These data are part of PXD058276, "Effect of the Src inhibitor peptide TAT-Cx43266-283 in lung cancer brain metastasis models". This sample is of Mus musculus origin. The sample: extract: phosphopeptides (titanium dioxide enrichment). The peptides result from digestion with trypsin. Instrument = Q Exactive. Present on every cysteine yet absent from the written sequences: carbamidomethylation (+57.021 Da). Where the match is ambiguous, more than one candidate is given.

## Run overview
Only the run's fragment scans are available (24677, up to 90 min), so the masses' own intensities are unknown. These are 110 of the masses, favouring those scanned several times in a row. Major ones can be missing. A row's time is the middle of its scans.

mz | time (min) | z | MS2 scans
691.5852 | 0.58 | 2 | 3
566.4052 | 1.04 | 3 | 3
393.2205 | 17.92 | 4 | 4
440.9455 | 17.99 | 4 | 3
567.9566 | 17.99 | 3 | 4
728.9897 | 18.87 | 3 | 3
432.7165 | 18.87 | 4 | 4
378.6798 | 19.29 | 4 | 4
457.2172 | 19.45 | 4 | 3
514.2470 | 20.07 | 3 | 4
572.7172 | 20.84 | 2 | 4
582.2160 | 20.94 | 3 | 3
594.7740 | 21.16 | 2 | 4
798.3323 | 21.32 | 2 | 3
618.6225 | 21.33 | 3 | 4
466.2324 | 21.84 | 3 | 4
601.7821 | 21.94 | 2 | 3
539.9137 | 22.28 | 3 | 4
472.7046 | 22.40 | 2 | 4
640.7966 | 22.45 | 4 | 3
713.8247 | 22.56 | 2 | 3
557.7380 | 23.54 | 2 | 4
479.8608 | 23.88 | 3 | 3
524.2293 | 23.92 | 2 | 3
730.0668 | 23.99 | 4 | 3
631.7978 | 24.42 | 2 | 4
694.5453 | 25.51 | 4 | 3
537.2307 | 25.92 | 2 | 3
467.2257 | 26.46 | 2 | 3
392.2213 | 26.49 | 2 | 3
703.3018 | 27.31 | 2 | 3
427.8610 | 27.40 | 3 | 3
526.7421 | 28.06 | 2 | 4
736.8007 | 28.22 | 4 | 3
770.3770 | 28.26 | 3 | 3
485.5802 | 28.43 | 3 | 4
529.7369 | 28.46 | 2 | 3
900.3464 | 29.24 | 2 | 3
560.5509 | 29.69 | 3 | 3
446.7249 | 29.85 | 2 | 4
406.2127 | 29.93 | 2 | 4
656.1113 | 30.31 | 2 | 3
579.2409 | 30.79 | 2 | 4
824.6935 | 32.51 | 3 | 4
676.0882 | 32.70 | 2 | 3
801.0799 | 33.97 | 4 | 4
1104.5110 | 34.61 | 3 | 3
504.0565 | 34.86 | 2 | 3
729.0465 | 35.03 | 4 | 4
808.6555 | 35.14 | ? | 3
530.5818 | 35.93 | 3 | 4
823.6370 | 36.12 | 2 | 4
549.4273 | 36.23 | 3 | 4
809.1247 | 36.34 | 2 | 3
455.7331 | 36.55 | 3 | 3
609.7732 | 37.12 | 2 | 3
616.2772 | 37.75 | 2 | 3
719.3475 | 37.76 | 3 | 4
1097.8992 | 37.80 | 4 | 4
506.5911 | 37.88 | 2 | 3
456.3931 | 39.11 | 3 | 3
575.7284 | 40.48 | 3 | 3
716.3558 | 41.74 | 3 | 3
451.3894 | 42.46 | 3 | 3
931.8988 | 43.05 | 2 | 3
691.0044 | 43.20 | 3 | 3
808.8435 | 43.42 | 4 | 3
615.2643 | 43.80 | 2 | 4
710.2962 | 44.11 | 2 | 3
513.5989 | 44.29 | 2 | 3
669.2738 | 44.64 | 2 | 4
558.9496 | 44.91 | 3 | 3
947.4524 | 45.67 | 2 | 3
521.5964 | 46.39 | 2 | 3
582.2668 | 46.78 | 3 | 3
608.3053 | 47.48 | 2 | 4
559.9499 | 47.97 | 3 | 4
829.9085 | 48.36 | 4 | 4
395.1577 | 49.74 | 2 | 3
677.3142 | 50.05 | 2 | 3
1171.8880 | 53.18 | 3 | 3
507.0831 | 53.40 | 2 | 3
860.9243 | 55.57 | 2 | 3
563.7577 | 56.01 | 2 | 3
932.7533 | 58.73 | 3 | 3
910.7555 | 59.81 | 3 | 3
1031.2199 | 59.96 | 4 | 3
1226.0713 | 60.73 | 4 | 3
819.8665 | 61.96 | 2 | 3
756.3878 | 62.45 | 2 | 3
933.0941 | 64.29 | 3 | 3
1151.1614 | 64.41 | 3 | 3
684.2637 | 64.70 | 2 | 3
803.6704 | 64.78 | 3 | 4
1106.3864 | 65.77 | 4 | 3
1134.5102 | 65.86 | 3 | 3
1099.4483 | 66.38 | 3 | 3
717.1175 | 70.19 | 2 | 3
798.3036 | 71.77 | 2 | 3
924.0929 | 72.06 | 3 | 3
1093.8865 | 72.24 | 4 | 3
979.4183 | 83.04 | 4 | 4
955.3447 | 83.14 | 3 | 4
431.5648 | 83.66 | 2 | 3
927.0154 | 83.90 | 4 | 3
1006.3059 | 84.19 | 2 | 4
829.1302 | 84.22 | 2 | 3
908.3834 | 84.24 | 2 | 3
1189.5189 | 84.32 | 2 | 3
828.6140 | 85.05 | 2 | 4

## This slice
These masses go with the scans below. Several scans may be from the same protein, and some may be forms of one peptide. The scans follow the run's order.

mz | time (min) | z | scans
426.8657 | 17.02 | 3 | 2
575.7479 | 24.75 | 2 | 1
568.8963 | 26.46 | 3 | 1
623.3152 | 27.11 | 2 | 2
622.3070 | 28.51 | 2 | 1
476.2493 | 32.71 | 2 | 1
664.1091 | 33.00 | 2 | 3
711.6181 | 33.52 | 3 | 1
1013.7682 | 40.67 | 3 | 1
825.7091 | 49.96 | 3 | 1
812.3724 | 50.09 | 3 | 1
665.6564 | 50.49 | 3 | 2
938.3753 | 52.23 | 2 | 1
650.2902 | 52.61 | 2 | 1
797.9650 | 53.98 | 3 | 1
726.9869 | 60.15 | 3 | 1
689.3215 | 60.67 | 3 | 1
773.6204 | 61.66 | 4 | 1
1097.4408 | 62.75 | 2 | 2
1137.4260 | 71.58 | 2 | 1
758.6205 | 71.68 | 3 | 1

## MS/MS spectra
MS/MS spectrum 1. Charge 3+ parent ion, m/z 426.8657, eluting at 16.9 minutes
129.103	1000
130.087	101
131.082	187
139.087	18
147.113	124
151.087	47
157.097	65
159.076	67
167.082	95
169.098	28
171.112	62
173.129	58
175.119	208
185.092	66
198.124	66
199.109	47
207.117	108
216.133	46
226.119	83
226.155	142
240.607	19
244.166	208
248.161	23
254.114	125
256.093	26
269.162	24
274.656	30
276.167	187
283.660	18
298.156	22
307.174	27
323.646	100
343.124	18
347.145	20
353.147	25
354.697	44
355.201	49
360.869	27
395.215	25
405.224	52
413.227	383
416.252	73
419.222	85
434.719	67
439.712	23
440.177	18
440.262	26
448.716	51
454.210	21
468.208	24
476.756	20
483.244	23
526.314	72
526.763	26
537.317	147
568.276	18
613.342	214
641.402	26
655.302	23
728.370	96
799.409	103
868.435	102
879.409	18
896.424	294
Fragment annotation:
  175.12 y1+
  276.17 y2+
  413.23 y3+
  207.12 y3++
  526.31 y4+
  613.34 y5+
  307.17 y5++
  728.37 y6+
  799.41 y7+
  216.13 b2+
  157.10 b3++
  395.22 y3-H2O+
  868.44 y8-H3PO4+
  434.72 y8-H3PO4++
  483.24 y9-H3PO4++
  526.76 y10-H3PO4++
  198.12 b2-H2O+
  199.11 b2-NH3+
  568.28 b6-H3PO4+
  655.30 b7-H3PO4+
Peptide candidates:
* KSPS(ph)ADSIHTR, 99%
Source protein: Phosphatidylinositide phosphatase SAC2 (Inpp5f, Q8CDA1)

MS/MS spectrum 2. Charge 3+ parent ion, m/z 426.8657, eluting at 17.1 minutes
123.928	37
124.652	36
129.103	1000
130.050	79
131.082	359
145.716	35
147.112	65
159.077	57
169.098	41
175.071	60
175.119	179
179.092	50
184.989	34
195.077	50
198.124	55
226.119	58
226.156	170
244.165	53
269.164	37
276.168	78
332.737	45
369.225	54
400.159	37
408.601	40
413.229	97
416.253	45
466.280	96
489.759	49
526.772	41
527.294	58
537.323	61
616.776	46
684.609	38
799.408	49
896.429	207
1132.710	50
The same precursor as scan 1 and at about the same time. A modification may sit on another residue here, which would move the fragments between the two sites. Recurring here: that scan's y1+, y2+, y3+ and y7+.
Fragment annotation:
  175.12 y1+
  276.17 y2+
  413.23 y3+
  799.41 y7+
  198.12 b2-H3PO4+
Peptide candidates:
* KS(ph)PSADSIHTR, 75%
* KSPS(ph)ADSIHTR, 10%
Source protein: Phosphatidylinositide phosphatase SAC2 (Inpp5f, Q8CDA1)

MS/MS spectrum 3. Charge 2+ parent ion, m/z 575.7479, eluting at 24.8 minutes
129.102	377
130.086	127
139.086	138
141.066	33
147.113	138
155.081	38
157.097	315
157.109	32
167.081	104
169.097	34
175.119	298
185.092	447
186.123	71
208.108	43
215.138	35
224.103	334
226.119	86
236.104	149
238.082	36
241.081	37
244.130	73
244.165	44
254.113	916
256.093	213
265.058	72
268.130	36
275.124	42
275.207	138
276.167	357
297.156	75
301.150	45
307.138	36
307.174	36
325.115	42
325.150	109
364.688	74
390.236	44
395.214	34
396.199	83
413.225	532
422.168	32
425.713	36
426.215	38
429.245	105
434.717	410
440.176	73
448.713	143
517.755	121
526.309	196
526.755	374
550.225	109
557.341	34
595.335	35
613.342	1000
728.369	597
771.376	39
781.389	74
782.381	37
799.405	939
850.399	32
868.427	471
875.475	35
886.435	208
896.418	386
Relative to scan 1, the neutral mass is about 128.09 Da lighter. The peaks in common include that scan's y1+, y2+, y3+, y4+, y5+, y5++, y6+ and y7+.
Fragment annotation:
  175.12 y1+
  276.17 y2+
  413.23 y3+
  526.31 y4+
  613.34 y5+
  307.17 y5++
  728.37 y6+
  364.69 y6++
  799.41 y7+
  185.09 b2+
  157.11 y1-H2O+
  395.21 y3-H2O+
  396.20 y3-NH3+
  595.34 y5-H2O+
  781.39 y7-H2O+
  782.38 y7-NH3+
  868.43 y8-H3PO4+
  434.72 y8-H3PO4++
  167.08 b2-H2O+
  254.11 b3-H3PO4+
  325.15 b4-H3PO4+
  440.18 b5-H3PO4+
  157.10 a2+
  526.76 prec-H3PO4++
  265.06 PS(ph) internal
Peptide candidates:
* SPS(ph)ADSIHTR, 95%
Source protein: Phosphatidylinositide phosphatase SAC2 (Inpp5f, Q8CDA1)

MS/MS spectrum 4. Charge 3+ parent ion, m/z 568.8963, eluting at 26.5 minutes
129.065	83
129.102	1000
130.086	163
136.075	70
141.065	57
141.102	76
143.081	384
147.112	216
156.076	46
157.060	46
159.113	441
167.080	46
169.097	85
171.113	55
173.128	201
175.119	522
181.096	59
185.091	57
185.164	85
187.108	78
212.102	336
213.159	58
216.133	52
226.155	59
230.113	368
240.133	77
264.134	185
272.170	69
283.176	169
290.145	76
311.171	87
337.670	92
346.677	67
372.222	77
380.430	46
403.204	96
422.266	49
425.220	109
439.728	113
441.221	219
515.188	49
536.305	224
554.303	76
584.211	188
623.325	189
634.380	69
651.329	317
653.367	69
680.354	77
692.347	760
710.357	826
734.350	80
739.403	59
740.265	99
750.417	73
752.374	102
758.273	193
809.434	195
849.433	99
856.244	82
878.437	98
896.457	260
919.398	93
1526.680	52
Fragment annotation:
  147.11 y1+
  536.31 y5+
  651.33 y6+
  752.37 y7+
  849.43 y8+
  425.22 y8++
  856.24 b7+
  129.10 y1-H2O+
  130.09 y1-NH3+
  216.13 y4-H2O++
  157.06 b2-H3PO4+
  758.27 b7-H3PO4+
Peptide candidates:
* SS(ph)SHDFDPTDSSSKK, 45%
* S(ph)SSHDFDPTDSSSKK, 30%
* SSS(ph)HDFDPTDSSSKK, 15%
Source protein: Rho guanine nucleotide exchange factor 12 (Arhgef12, Q8R4H2)

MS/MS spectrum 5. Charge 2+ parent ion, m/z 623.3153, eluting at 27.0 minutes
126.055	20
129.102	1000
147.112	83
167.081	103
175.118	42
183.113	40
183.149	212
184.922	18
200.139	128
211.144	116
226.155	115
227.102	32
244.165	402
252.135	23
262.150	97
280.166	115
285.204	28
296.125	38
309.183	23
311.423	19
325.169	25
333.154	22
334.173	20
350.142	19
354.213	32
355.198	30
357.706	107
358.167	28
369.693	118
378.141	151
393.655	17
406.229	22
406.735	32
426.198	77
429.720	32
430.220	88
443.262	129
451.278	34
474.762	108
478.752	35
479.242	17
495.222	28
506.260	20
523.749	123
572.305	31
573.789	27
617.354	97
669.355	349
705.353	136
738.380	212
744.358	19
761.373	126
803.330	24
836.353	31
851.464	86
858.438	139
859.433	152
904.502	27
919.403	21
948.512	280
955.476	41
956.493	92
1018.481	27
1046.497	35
Fragment annotation:
  147.11 y1+
  244.17 y2+
  443.26 y4+
  572.31 y5+
  669.36 y6+
  836.35 y7+
  1046.50 y9+
  523.75 y9++
  200.14 b2+
  129.10 y1-H2O+
  226.16 y2-H2O+
  354.21 y3-H2O+
  355.20 y3-NH3+
  738.38 y7-H3PO4+
  369.69 y7-H3PO4++
  851.46 y8-H3PO4+
  948.51 y9-H3PO4+
  474.76 y9-H3PO4++
  183.11 b2-NH3+
  280.17 b3-NH3+
  378.14 PLS(ph) internal
  426.20 PEAQ internal
Peptide candidates:
* AKPLS(ph)PEAQPK, 99%
Source protein: RNA-binding protein 33 (Rbm33, Q9CXK9)

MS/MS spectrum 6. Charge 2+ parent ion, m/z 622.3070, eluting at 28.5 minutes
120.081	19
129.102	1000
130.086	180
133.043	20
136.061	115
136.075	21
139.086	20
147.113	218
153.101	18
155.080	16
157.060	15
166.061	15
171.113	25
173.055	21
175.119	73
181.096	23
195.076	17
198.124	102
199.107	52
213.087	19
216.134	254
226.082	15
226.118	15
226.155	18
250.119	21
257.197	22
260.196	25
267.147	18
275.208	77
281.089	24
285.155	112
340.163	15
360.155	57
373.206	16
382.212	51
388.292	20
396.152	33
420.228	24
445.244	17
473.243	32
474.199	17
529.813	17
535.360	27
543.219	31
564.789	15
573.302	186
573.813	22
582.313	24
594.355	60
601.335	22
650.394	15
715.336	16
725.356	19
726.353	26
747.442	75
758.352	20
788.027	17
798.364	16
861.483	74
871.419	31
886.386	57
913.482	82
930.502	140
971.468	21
Fragment annotation:
  147.11 y1+
  275.21 y2+
  388.29 y3+
  535.36 y4+
  650.39 y5+
  747.44 y6+
  861.48 y7+
  216.13 b2+
  129.10 y1-H2O+
  130.09 y1-NH3+
  257.20 y2-H2O+
  930.50 y8-H3PO4+
  198.12 b2-H2O+
  199.11 b2-NH3+
  285.16 b3-H3PO4+
  758.35 b7-H3PO4+
  360.16 PDF internal
  473.24 PDFL internal
  474.20 NPDF internal
  601.34 PDFLK internal
  120.08 immonium F
Peptide candidates:
* SKS(ph)NPDFLKK, 98%
Source protein: Myosin phosphatase Rho-interacting protein (Mprip, P97434)

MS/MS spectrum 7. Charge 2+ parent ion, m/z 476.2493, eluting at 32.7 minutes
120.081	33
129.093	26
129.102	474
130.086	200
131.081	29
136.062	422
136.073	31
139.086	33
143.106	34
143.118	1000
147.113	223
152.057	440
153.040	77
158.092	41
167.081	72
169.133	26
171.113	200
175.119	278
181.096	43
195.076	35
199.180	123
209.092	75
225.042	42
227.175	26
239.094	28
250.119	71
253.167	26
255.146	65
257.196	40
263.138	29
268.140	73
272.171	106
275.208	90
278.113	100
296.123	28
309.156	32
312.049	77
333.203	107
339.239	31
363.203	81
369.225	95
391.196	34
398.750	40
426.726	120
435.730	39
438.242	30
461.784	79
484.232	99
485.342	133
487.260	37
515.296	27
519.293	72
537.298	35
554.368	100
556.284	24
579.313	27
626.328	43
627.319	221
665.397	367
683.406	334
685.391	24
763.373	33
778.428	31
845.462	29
Fragment annotation:
  147.11 y1+
  275.21 y2+
  485.34 y4+
  391.20 y6++
  171.11 b2+
  129.10 y1-H2O+
  130.09 y1-NH3+
  257.20 y2-H2O+
  554.37 y5-H3PO4+
  683.41 y6-H3PO4+
  763.37 y6-H2O+
  398.75 y7-H3PO4++
  579.31 b6-H3PO4+
  143.12 a2+
  339.24 PLK internal
Peptide candidates:
* GLES(ph)PLKK, 99%
Source protein: Phosphatidylinositide phosphatase SAC2 (Inpp5f, Q8CDA1)

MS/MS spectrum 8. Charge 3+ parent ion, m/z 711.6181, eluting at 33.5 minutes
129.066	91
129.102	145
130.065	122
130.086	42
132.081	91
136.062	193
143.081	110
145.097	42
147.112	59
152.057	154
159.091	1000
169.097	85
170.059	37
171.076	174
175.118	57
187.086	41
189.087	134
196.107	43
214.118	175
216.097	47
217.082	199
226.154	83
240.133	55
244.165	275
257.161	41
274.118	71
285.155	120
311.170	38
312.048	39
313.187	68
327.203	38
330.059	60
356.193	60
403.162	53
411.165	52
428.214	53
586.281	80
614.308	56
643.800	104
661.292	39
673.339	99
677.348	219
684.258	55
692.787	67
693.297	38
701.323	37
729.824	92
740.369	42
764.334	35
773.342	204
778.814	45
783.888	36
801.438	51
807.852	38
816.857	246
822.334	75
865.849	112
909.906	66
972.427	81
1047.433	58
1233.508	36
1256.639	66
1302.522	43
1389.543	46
Fragment annotation:
  147.11 y1+
  244.17 y2+
  411.17 y3+
  684.26 y6+
  692.79 y13++
  778.81 y15++
  822.33 y16++
  865.85 y17++
  217.08 b2+
  403.16 b3+
  129.10 y1-H2O+
  130.09 y1-NH3+
  226.15 y2-H2O+
  313.19 y3-H3PO4+
  428.21 y4-H3PO4+
  586.28 y6-H3PO4+
  701.32 y7-H3PO4+
  972.43 y10-H3PO4+
  643.80 y13-H3PO4++
  729.82 y15-H3PO4++
  773.34 y16-H3PO4++
  816.86 y17-H3PO4++
  909.91 y18-H3PO4++
  189.09 a2+
  274.12 WS internal
  159.09 immonium W
Peptide candidates:
* TDWSSGDASRPSSDSADS(ph)PK, 99%
Source protein: Rho guanine nucleotide exchange factor 12 (Arhgef12, Q8R4H2)

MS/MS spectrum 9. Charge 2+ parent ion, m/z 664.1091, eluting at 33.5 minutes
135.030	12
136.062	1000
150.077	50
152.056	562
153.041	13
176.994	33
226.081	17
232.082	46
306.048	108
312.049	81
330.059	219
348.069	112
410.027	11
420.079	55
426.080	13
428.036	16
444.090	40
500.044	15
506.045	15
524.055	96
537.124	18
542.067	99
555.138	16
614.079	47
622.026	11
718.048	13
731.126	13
Fragment annotation: none
Peptide candidates: unassigned

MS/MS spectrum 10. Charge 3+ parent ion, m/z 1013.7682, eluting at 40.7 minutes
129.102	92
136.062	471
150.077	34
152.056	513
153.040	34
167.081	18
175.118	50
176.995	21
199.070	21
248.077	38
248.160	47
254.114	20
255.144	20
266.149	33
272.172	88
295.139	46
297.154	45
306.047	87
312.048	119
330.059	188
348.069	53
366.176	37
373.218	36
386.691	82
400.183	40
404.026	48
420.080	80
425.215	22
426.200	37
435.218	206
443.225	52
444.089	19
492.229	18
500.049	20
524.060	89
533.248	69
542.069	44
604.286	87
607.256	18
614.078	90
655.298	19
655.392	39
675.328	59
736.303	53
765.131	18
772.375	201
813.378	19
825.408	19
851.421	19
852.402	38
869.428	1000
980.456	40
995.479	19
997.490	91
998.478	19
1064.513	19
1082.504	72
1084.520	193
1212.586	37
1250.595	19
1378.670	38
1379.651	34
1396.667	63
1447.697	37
Fragment annotation:
  175.12 y1+
  272.17 y2+
  373.22 y3+
  533.25 y4+
  604.29 y5+
  675.33 y6+
  772.38 y7+
  386.69 y7++
  869.43 y8+
  435.22 y8++
  997.49 y9+
  1084.52 y10+
  1212.59 y11+
  1396.67 y13+
  443.23 b4+
  655.30 b6+
  813.38 b8+
  255.14 y2-NH3+
  851.42 y8-H2O+
  852.40 y8-NH3+
  980.46 y9-NH3+
  1379.65 y13-NH3+
  297.15 b3-H2O+
  425.22 b4-H2O+
  426.20 b4-NH3+
  995.48 b10-H2O+
  1082.50 b11-H3PO4+
  1250.60 b13-H3PO4+
  1378.67 b14-H3PO4+
  266.15 PPA internal
  400.18 PSQS internal
Peptide candidates:
* AKDQPDGTSLS(ph)PAQS(ph)PSQSQPPAACTPR, 65%
* AKDQPDGTS(ph)LSPAQS(ph)PSQSQPPAACTPR, 30%
Source protein: Myosin phosphatase Rho-interacting protein (Mprip, P97434)

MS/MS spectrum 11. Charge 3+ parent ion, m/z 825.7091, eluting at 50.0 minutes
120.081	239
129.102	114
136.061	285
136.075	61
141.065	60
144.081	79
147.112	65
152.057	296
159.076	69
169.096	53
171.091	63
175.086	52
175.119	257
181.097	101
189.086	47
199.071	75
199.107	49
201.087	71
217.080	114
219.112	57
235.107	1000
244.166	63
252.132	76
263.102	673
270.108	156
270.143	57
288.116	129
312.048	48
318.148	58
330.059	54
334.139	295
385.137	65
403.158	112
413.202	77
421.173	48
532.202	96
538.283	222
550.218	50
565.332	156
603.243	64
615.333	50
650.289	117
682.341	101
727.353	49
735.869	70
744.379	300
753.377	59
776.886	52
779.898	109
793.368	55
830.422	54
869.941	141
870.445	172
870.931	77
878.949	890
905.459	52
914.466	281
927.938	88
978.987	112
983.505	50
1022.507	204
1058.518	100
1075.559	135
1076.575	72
Fragment annotation:
  175.12 y1+
  565.33 y4+
  793.37 y13++
  927.94 y16++
  263.10 b2+
  334.14 b3+
  421.17 b4+
  550.22 b5+
  1075.56 y9-H3PO4+
  538.28 y9-H3PO4++
  744.38 y13-H3PO4++
  779.90 y14-H3PO4++
  830.42 y15-H3PO4++
  878.95 y16-H3PO4++
  914.47 y17-H3PO4++
  978.99 y18-H3PO4++
  1022.51 y19-H3PO4++
  403.16 b4-H2O+
  532.20 b5-H2O+
  603.24 b6-H2O+
  235.11 a2+
  141.07 AS-H2O internal
  159.08 AS internal
  169.10 AP internal
  181.10 PT-H2O internal
  189.09 SE-CO internal
  199.07 SE-H2O internal
  199.11 PT internal
  201.09 EA internal
  217.08 SE internal
  219.11 FA internal
  270.14 APT internal
  413.20 PLSD internal
  120.08 immonium F
Peptide candidates:
* DFASEAPTAPLSDACPLS(ph)PHRR, 99%
Source protein: Myosin phosphatase Rho-interacting protein (Mprip, P97434)

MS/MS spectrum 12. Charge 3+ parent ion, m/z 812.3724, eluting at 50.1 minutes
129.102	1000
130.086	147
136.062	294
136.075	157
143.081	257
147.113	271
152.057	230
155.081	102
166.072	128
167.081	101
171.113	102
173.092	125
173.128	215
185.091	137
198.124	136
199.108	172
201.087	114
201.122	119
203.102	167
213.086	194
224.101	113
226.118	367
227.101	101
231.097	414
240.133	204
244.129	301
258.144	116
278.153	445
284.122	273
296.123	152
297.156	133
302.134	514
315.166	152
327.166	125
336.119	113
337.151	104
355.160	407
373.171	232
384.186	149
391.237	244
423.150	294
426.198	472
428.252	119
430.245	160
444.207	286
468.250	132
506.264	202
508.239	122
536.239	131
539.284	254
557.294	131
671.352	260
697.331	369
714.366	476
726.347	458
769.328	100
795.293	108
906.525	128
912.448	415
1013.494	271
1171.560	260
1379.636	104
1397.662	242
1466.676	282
Fragment annotation:
  147.11 y1+
  278.15 y2+
  391.24 y3+
  506.26 y4+
  726.35 y6+
  912.45 y8+
  1013.49 y9+
  1171.56 y11+
  1397.66 y13+
  143.08 b2+
  244.13 b3+
  373.17 b4+
  444.21 b5+
  557.29 b6+
  129.10 y1-H2O+
  130.09 y1-NH3+
  1466.68 y14-H3PO4+
  226.12 b3-H2O+
  355.16 b4-H2O+
  426.20 b5-H2O+
  539.28 b6-H2O+
  155.08 AT-H2O internal
  171.11 LG internal
  173.09 AT internal
  173.13 TV-CO internal
  185.09 TT-H2O internal
  199.11 PE-CO internal
  201.09 EA internal
  201.12 TV internal
  203.10 TT internal
  213.09 TE-H2O internal
  227.10 PE internal
  231.10 TE internal
  240.13 EK-H2O internal
  258.14 EK internal
  284.12 PEG internal
  297.16 GEK-H2O internal
  302.13 ATE internal
  315.17 GEK internal
  336.12 GYD internal
  423.15 SGYD internal
  428.25 LGEK internal
  136.08 immonium Y
Peptide candidates:
* AATEALGEKS(ph)PEGTTVSGYDIMK, 99%
Source protein: Myosin phosphatase Rho-interacting protein (Mprip, P97434)

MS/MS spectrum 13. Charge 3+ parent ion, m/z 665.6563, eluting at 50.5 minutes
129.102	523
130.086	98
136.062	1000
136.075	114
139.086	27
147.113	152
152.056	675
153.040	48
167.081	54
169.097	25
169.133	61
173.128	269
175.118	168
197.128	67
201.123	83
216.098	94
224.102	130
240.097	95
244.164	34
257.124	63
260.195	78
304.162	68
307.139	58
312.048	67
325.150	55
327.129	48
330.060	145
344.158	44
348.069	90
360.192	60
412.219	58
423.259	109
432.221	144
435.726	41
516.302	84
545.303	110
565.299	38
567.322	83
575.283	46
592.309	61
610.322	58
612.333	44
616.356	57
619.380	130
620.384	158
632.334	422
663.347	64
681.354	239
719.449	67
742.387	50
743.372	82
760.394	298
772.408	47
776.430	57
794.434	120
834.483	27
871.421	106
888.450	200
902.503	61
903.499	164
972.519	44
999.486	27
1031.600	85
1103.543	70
Fragment annotation:
  175.12 y1+
  304.16 y2+
  432.22 y3+
  545.30 y4+
  632.33 y5+
  760.39 y6+
  888.45 y7+
  1103.54 y9+
  742.39 y6-H2O+
  743.37 y6-NH3+
  871.42 y7-NH3+
  435.73 y7-H2O++
  999.49 y8-NH3+
  167.08 b2-H3PO4+
  224.10 b3-H3PO4+
  325.15 b4-H3PO4+
  610.32 b7-H3PO4+
  681.35 b8-H3PO4+
  794.43 b9-H3PO4+
  344.16 SQQ internal
Peptide candidates:
* S(ph)PGTATLALSQQQSLQER, 98%
Source protein: Splicing factor Cactin (Cactin, Q9CS00)

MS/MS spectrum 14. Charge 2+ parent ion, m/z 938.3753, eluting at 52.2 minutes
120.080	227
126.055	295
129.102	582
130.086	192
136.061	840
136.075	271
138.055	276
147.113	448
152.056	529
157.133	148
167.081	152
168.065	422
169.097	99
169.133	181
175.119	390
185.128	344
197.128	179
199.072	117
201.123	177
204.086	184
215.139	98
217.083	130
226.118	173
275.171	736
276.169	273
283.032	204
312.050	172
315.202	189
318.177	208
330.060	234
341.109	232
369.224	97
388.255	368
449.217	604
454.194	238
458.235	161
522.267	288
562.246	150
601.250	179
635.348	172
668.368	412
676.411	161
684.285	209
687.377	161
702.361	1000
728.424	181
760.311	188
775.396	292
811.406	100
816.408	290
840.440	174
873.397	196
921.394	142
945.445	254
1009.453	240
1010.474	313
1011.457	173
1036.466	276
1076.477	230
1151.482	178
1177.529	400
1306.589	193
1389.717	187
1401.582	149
Fragment annotation:
  147.11 y1+
  318.18 y3+
  449.22 y4+
  702.36 y7+
  816.41 y8+
  945.45 y9+
  1076.48 y10+
  1177.53 y11+
  1306.59 y12+
  283.03 b2+
  129.10 y1-H2O+
  130.09 y1-NH3+
  601.25 b6-H3PO4+
Peptide candidates:
* S(ph)DSSLETMENPGVMGNK, 65%
* SDSS(ph)LETMENPGVMGNK, 20%
* SDS(ph)SLETMENPGVMGNK, 10%
Source protein: Phosphatidylinositide phosphatase SAC2 (Inpp5f, Q8CDA1)

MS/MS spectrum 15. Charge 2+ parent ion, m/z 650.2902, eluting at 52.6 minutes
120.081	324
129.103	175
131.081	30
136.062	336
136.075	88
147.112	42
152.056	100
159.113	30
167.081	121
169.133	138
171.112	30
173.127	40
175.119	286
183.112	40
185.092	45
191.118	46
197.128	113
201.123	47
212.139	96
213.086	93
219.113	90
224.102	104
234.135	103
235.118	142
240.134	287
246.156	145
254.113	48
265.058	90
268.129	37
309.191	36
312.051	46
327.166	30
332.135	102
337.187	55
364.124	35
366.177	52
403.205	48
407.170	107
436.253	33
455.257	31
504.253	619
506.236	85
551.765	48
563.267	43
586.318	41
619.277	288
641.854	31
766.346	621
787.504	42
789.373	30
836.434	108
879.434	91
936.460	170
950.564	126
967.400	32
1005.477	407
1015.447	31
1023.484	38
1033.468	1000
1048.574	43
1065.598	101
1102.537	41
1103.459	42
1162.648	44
Fragment annotation:
  175.12 y1+
  403.21 y3+
  504.25 y4+
  619.28 y5+
  766.35 y6+
  879.43 y7+
  936.46 y8+
  1103.46 y9+
  197.13 b2+
  364.12 b3+
  1005.48 y9-H3PO4+
  1102.54 y10-H3PO4+
  551.77 y10-H3PO4++
  436.25 b5-H3PO4+
  169.13 a2+
  171.11 GL internal
  265.06 PS(ph) internal
  120.08 immonium F
Peptide candidates:
* VPS(ph)GLFDTNNR, 99%
Source protein: DENN domain-containing protein 4C (Dennd4c, A6H8H2)

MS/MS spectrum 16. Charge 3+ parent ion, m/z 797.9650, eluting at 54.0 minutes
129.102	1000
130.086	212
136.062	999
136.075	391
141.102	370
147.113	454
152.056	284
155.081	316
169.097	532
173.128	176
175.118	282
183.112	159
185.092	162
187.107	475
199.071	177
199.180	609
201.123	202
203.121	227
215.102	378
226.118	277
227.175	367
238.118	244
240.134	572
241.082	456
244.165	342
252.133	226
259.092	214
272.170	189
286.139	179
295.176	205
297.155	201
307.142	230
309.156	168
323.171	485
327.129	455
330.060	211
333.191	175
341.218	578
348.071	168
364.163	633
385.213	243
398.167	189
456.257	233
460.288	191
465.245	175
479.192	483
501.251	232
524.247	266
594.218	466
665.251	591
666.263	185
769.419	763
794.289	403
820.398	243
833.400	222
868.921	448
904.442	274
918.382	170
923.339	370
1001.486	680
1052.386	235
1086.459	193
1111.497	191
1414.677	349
Fragment annotation:
  147.11 y1+
  307.14 y2+
  364.16 y3+
  479.19 y4+
  594.22 y5+
  665.25 y6+
  794.29 y7+
  923.34 y8+
  1052.39 y9+
  227.18 b2+
  129.10 y1-H2O+
  130.09 y1-NH3+
  1111.50 b11-H3PO4+
  199.18 a2+
  286.14 GLD internal
Peptide candidates:
* ILEGDNGLDS(ph)DMEEEADDGCK, 99%
Source protein: Caspase activity and apoptosis inhibitor 1 (Caap1, Q8VDY9)

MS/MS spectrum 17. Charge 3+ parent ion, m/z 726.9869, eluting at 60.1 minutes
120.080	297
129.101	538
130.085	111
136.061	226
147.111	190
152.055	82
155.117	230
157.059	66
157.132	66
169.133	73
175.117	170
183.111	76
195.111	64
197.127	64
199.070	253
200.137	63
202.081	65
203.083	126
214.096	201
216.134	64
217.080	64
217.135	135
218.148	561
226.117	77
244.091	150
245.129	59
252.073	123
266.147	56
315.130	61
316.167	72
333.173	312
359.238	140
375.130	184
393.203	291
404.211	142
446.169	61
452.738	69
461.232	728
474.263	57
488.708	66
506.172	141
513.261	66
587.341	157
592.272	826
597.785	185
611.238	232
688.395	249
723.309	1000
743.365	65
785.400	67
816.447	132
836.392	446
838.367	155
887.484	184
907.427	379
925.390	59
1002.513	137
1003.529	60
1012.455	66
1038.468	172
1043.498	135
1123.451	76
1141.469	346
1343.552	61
Fragment annotation:
  147.11 y1+
  218.15 y2+
  333.17 y3+
  404.21 y4+
  461.23 y5+
  592.27 y6+
  723.31 y7+
  836.39 y8+
  907.43 y9+
  1038.47 y10+
  216.13 b2+
  611.24 b5+
  838.37 b7+
  925.39 b8+
  1141.47 b10+
  1343.55 b12+
  129.10 y1-H2O+
  130.09 y1-NH3+
  200.14 y2-H2O+
  513.26 b5-H3PO4+
  1043.50 b10-H3PO4+
  1123.45 b10-H2O+
  199.07 SE-H2O internal
  202.08 NS internal
  203.08 MA internal
  217.08 SE internal
  217.14 IM-CO internal
  244.09 GAD internal
  245.13 IM internal
  315.13 GADA internal
  316.17 MAI internal
  375.13 MGAD internal
Peptide candidates:
* KSS(ph)LDLNSSEMAIMMGADAK, 85%
* KS(ph)SLDLNSSEMAIMMGADAK, 10%
Source protein: DENN domain-containing protein 4C (Dennd4c, A6H8H2)

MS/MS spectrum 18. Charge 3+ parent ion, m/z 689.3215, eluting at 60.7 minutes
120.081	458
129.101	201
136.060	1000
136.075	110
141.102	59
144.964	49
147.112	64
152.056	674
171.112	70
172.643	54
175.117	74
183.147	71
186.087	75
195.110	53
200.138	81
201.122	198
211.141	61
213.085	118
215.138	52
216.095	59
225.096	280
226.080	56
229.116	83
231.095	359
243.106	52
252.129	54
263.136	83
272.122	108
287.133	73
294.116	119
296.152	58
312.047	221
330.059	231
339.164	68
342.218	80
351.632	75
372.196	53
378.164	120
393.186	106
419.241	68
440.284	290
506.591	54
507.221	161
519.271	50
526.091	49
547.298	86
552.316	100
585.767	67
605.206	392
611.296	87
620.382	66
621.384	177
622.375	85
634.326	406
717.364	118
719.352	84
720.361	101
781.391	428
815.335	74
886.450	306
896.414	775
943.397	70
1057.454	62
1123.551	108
Fragment annotation:
  263.14 y2+
  419.24 y3+
  547.30 y4+
  634.33 y5+
  781.39 y6+
  896.41 y7+
  1123.55 y9+
  225.10 b2+
  605.21 b6+
  351.63 b7++
  815.34 b8+
  943.40 b9+
  1057.45 b10+
  585.77 b11++
  294.12 b3-H3PO4+
  393.19 b4-H3PO4+
  507.22 b6-H3PO4+
  717.36 b8-H3PO4+
  372.20 SQR internal
  120.08 immonium F
Peptide candidates:
* SHS(ph)VGGPLQNIDFSQRPF, 95%
Source protein: DENN domain-containing protein 4C (Dennd4c, A6H8H2)

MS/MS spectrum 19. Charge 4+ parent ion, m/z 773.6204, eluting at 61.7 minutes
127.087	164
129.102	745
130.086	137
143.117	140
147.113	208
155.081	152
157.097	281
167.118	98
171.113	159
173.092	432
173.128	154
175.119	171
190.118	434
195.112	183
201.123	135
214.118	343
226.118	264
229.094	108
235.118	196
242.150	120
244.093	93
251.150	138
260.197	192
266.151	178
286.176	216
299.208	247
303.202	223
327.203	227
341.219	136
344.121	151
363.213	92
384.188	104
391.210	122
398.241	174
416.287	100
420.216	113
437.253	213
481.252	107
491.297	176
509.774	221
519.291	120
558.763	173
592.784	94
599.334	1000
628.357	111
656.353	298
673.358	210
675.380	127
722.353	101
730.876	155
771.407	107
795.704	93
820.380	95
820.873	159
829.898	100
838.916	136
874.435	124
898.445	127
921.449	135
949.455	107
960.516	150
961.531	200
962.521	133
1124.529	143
Fragment annotation: none
Peptide candidates: not identified

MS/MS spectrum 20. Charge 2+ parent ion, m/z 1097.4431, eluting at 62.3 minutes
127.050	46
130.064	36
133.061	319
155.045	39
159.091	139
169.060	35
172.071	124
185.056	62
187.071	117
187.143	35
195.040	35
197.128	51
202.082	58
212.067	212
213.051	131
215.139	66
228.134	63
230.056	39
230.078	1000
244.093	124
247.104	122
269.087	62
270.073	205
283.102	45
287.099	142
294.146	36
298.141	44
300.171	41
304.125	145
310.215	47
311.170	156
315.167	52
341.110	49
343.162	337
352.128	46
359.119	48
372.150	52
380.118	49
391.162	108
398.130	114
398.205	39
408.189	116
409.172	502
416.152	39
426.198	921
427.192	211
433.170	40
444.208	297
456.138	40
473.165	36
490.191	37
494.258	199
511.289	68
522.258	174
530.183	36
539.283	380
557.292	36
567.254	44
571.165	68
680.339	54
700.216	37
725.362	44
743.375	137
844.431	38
Fragment annotation:
  133.06 y1+
  247.10 y2+
  304.13 y3+
  433.17 y4+
  490.19 y5+
  230.08 b2+
  343.16 b3+
  444.21 b4+
  557.29 b5+
  743.38 b6+
  287.10 y3-NH3+
  473.17 y5-NH3+
  530.18 y6-NH3+
  212.07 b2-H2O+
  213.05 b2-NH3+
  426.20 b4-H2O+
  539.28 b5-H2O+
  725.36 b6-H2O+
  202.08 a2+
  315.17 a3+
  169.06 GE-H2O internal
  172.07 GN internal
  187.07 GE internal
  187.14 LT-CO internal
  197.13 LT-H2O internal
  215.14 LT internal
  228.13 NL internal
  244.09 DQ internal
  300.17 LW internal
  359.12 QDD internal
  372.15 DQQ internal
  159.09 immonium W
Peptide candidates:
* DNLTLWTSDQQDDDGGEGNN, 99%
Source protein: 14-3-3 protein gamma (Ywhag, P61982)

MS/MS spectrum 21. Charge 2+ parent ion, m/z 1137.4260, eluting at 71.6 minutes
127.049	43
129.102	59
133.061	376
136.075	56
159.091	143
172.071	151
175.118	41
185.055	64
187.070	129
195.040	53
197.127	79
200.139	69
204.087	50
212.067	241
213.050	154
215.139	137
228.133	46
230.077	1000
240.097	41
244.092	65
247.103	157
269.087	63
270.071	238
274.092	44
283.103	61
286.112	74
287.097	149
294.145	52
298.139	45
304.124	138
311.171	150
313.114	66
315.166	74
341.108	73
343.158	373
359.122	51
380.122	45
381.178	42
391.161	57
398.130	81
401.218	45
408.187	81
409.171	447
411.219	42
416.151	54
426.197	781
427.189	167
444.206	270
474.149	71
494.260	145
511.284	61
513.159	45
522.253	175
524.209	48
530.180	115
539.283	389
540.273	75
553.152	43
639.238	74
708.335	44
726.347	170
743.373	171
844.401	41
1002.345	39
Against scan 20, this peptide measures about 79.97 Da heavier. The peaks in common include that scan's b2+, b3+, b4+, b6+, y1+, y2+ and y3+.
Fragment annotation:
  133.06 y1+
  247.10 y2+
  304.12 y3+
  230.08 b2+
  343.16 b3+
  444.21 b4+
  743.37 b6+
  286.11 y3-H2O+
  287.10 y3-NH3+
  530.18 y6-NH3+
  1002.35 y10-H2O+
  212.07 b2-H2O+
  213.05 b2-NH3+
  426.20 b4-H2O+
  539.28 b5-H2O+
  540.27 b5-NH3+
  726.35 b6-NH3+
  315.17 a3+
  172.07 GN internal
  187.07 GE internal
  197.13 LT-H2O internal
  200.14 NL-CO internal
  215.14 LT internal
  228.13 NL internal
  244.09 DQ internal
  359.12 QDD internal
  401.22 TLW internal
  474.15 QDDD internal
  159.09 immonium W
Peptide candidates:
* DNLTLWTS(ph)DQQDDDGGEGNN, 70%
* DNLTLWT(ph)SDQQDDDGGEGNN, 20%
Source protein: 14-3-3 protein gamma (Ywhag, P61982)

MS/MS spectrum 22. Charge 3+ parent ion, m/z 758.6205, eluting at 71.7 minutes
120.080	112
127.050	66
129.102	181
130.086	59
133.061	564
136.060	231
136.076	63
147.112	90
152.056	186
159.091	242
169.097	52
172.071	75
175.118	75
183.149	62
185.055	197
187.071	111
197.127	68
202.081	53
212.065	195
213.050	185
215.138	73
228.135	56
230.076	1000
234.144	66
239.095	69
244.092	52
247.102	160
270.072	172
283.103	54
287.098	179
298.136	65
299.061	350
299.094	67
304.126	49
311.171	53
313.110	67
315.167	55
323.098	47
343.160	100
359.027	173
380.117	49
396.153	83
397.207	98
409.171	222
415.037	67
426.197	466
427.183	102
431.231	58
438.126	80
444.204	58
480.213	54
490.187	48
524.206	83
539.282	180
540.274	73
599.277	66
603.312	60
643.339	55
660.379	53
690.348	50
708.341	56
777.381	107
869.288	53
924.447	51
Compared with scan 20, the neutral mass is about 79.97 Da heavier. The peaks in common include scan 20's b2+, b3+, b4+, y1+, y2+, y3+ and y5+.
Fragment annotation:
  133.06 y1+
  247.10 y2+
  304.13 y3+
  490.19 y5+
  230.08 b2+
  343.16 b3+
  444.20 b4+
  287.10 y3-NH3+
  212.07 b2-H2O+
  213.05 b2-NH3+
  426.20 b4-H2O+
  427.18 b4-NH3+
  539.28 b5-H2O+
  540.27 b5-NH3+
  202.08 a2+
  315.17 a3+
  172.07 GN internal
  187.07 GE internal
  197.13 LT-H2O internal
  215.14 LT internal
  228.14 NL internal
  244.09 DQ internal
  159.09 immonium W
Peptide candidates:
* DNLTLWTS(ph)DQQDDDGGEGNN, 60%
* DNLTLWT(ph)SDQQDDDGGEGNN, 30%
Source protein: 14-3-3 protein gamma (Ywhag, P61982)

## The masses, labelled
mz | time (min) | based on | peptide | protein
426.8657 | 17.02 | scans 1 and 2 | KSPS(ph)ADSIHTR | Inpp5f
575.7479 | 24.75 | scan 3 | SPS(ph)ADSIHTR | Inpp5f
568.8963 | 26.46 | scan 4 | SS(ph)SHDFDPTDSSSKK (site uncertain) | Arhgef12
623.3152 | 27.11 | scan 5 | AKPLS(ph)PEAQPK | Rbm33
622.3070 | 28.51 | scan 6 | SKS(ph)NPDFLKK | Mprip
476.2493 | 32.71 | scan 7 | GLES(ph)PLKK | Inpp5f
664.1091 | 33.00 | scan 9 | no label | -
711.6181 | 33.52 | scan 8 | TDWSSGDASRPSSDSADS(ph)PK | Arhgef12
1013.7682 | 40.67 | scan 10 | AKDQPDGTSLS(ph)PAQS(ph)PSQSQPPAACTPR (site uncertain) | Mprip
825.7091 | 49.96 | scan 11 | DFASEAPTAPLSDACPLS(ph)PHRR | Mprip
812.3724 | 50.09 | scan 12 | AATEALGEKS(ph)PEGTTVSGYDIMK | Mprip
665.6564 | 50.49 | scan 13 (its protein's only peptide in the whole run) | S(ph)PGTATLALSQQQSLQER | Cactin (rests on one peptide)
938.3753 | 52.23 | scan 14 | S(ph)DSSLETMENPGVMGNK (site uncertain) | Inpp5f
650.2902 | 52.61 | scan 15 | VPS(ph)GLFDTNNR | Dennd4c
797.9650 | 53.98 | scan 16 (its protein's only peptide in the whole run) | ILEGDNGLDS(ph)DMEEEADDGCK | Caap1 (rests on one peptide)
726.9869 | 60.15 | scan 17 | KSS(ph)LDLNSSEMAIMMGADAK (site uncertain) | Dennd4c
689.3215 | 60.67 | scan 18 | SHS(ph)VGGPLQNIDFSQRPF | Dennd4c
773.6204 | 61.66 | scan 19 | no label | -
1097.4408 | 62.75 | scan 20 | DNLTLWTSDQQDDDGGEGNN | Ywhag
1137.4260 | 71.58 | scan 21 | DNLTLWTS(ph)DQQDDDGGEGNN (site uncertain) | Ywhag
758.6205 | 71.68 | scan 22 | DNLTLWTS(ph)DQQDDDGGEGNN (site uncertain) | Ywhag

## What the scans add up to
- Scans 1, 2, 3, 7 and 14: 4 peptides of Phosphatidylinositide phosphatase SAC2 (Inpp5f, Q8CDA1). These scans cover residues 827-843 and 933-950 of its 1132 residues.
- Scans 4 and 8: 2 peptides of Rho guanine nucleotide exchange factor 12 (Arhgef12, Q8R4H2). These scans cover residues 39-53 and 292-311 of its 1543 residues.
- Scans 6, 10, 11 and 12: 4 peptides of Myosin phosphatase Rho-interacting protein (Mprip, P97434). These scans cover residues 211-238, 347-368 and 967-999 of its 1024 residues.
- Scans 15, 17 and 18: 3 peptides of DENN domain-containing protein 4C (Dennd4c, A6H8H2). These scans cover residues 985-995, 1056-1075 and 1635-1652 of its 1906 residues.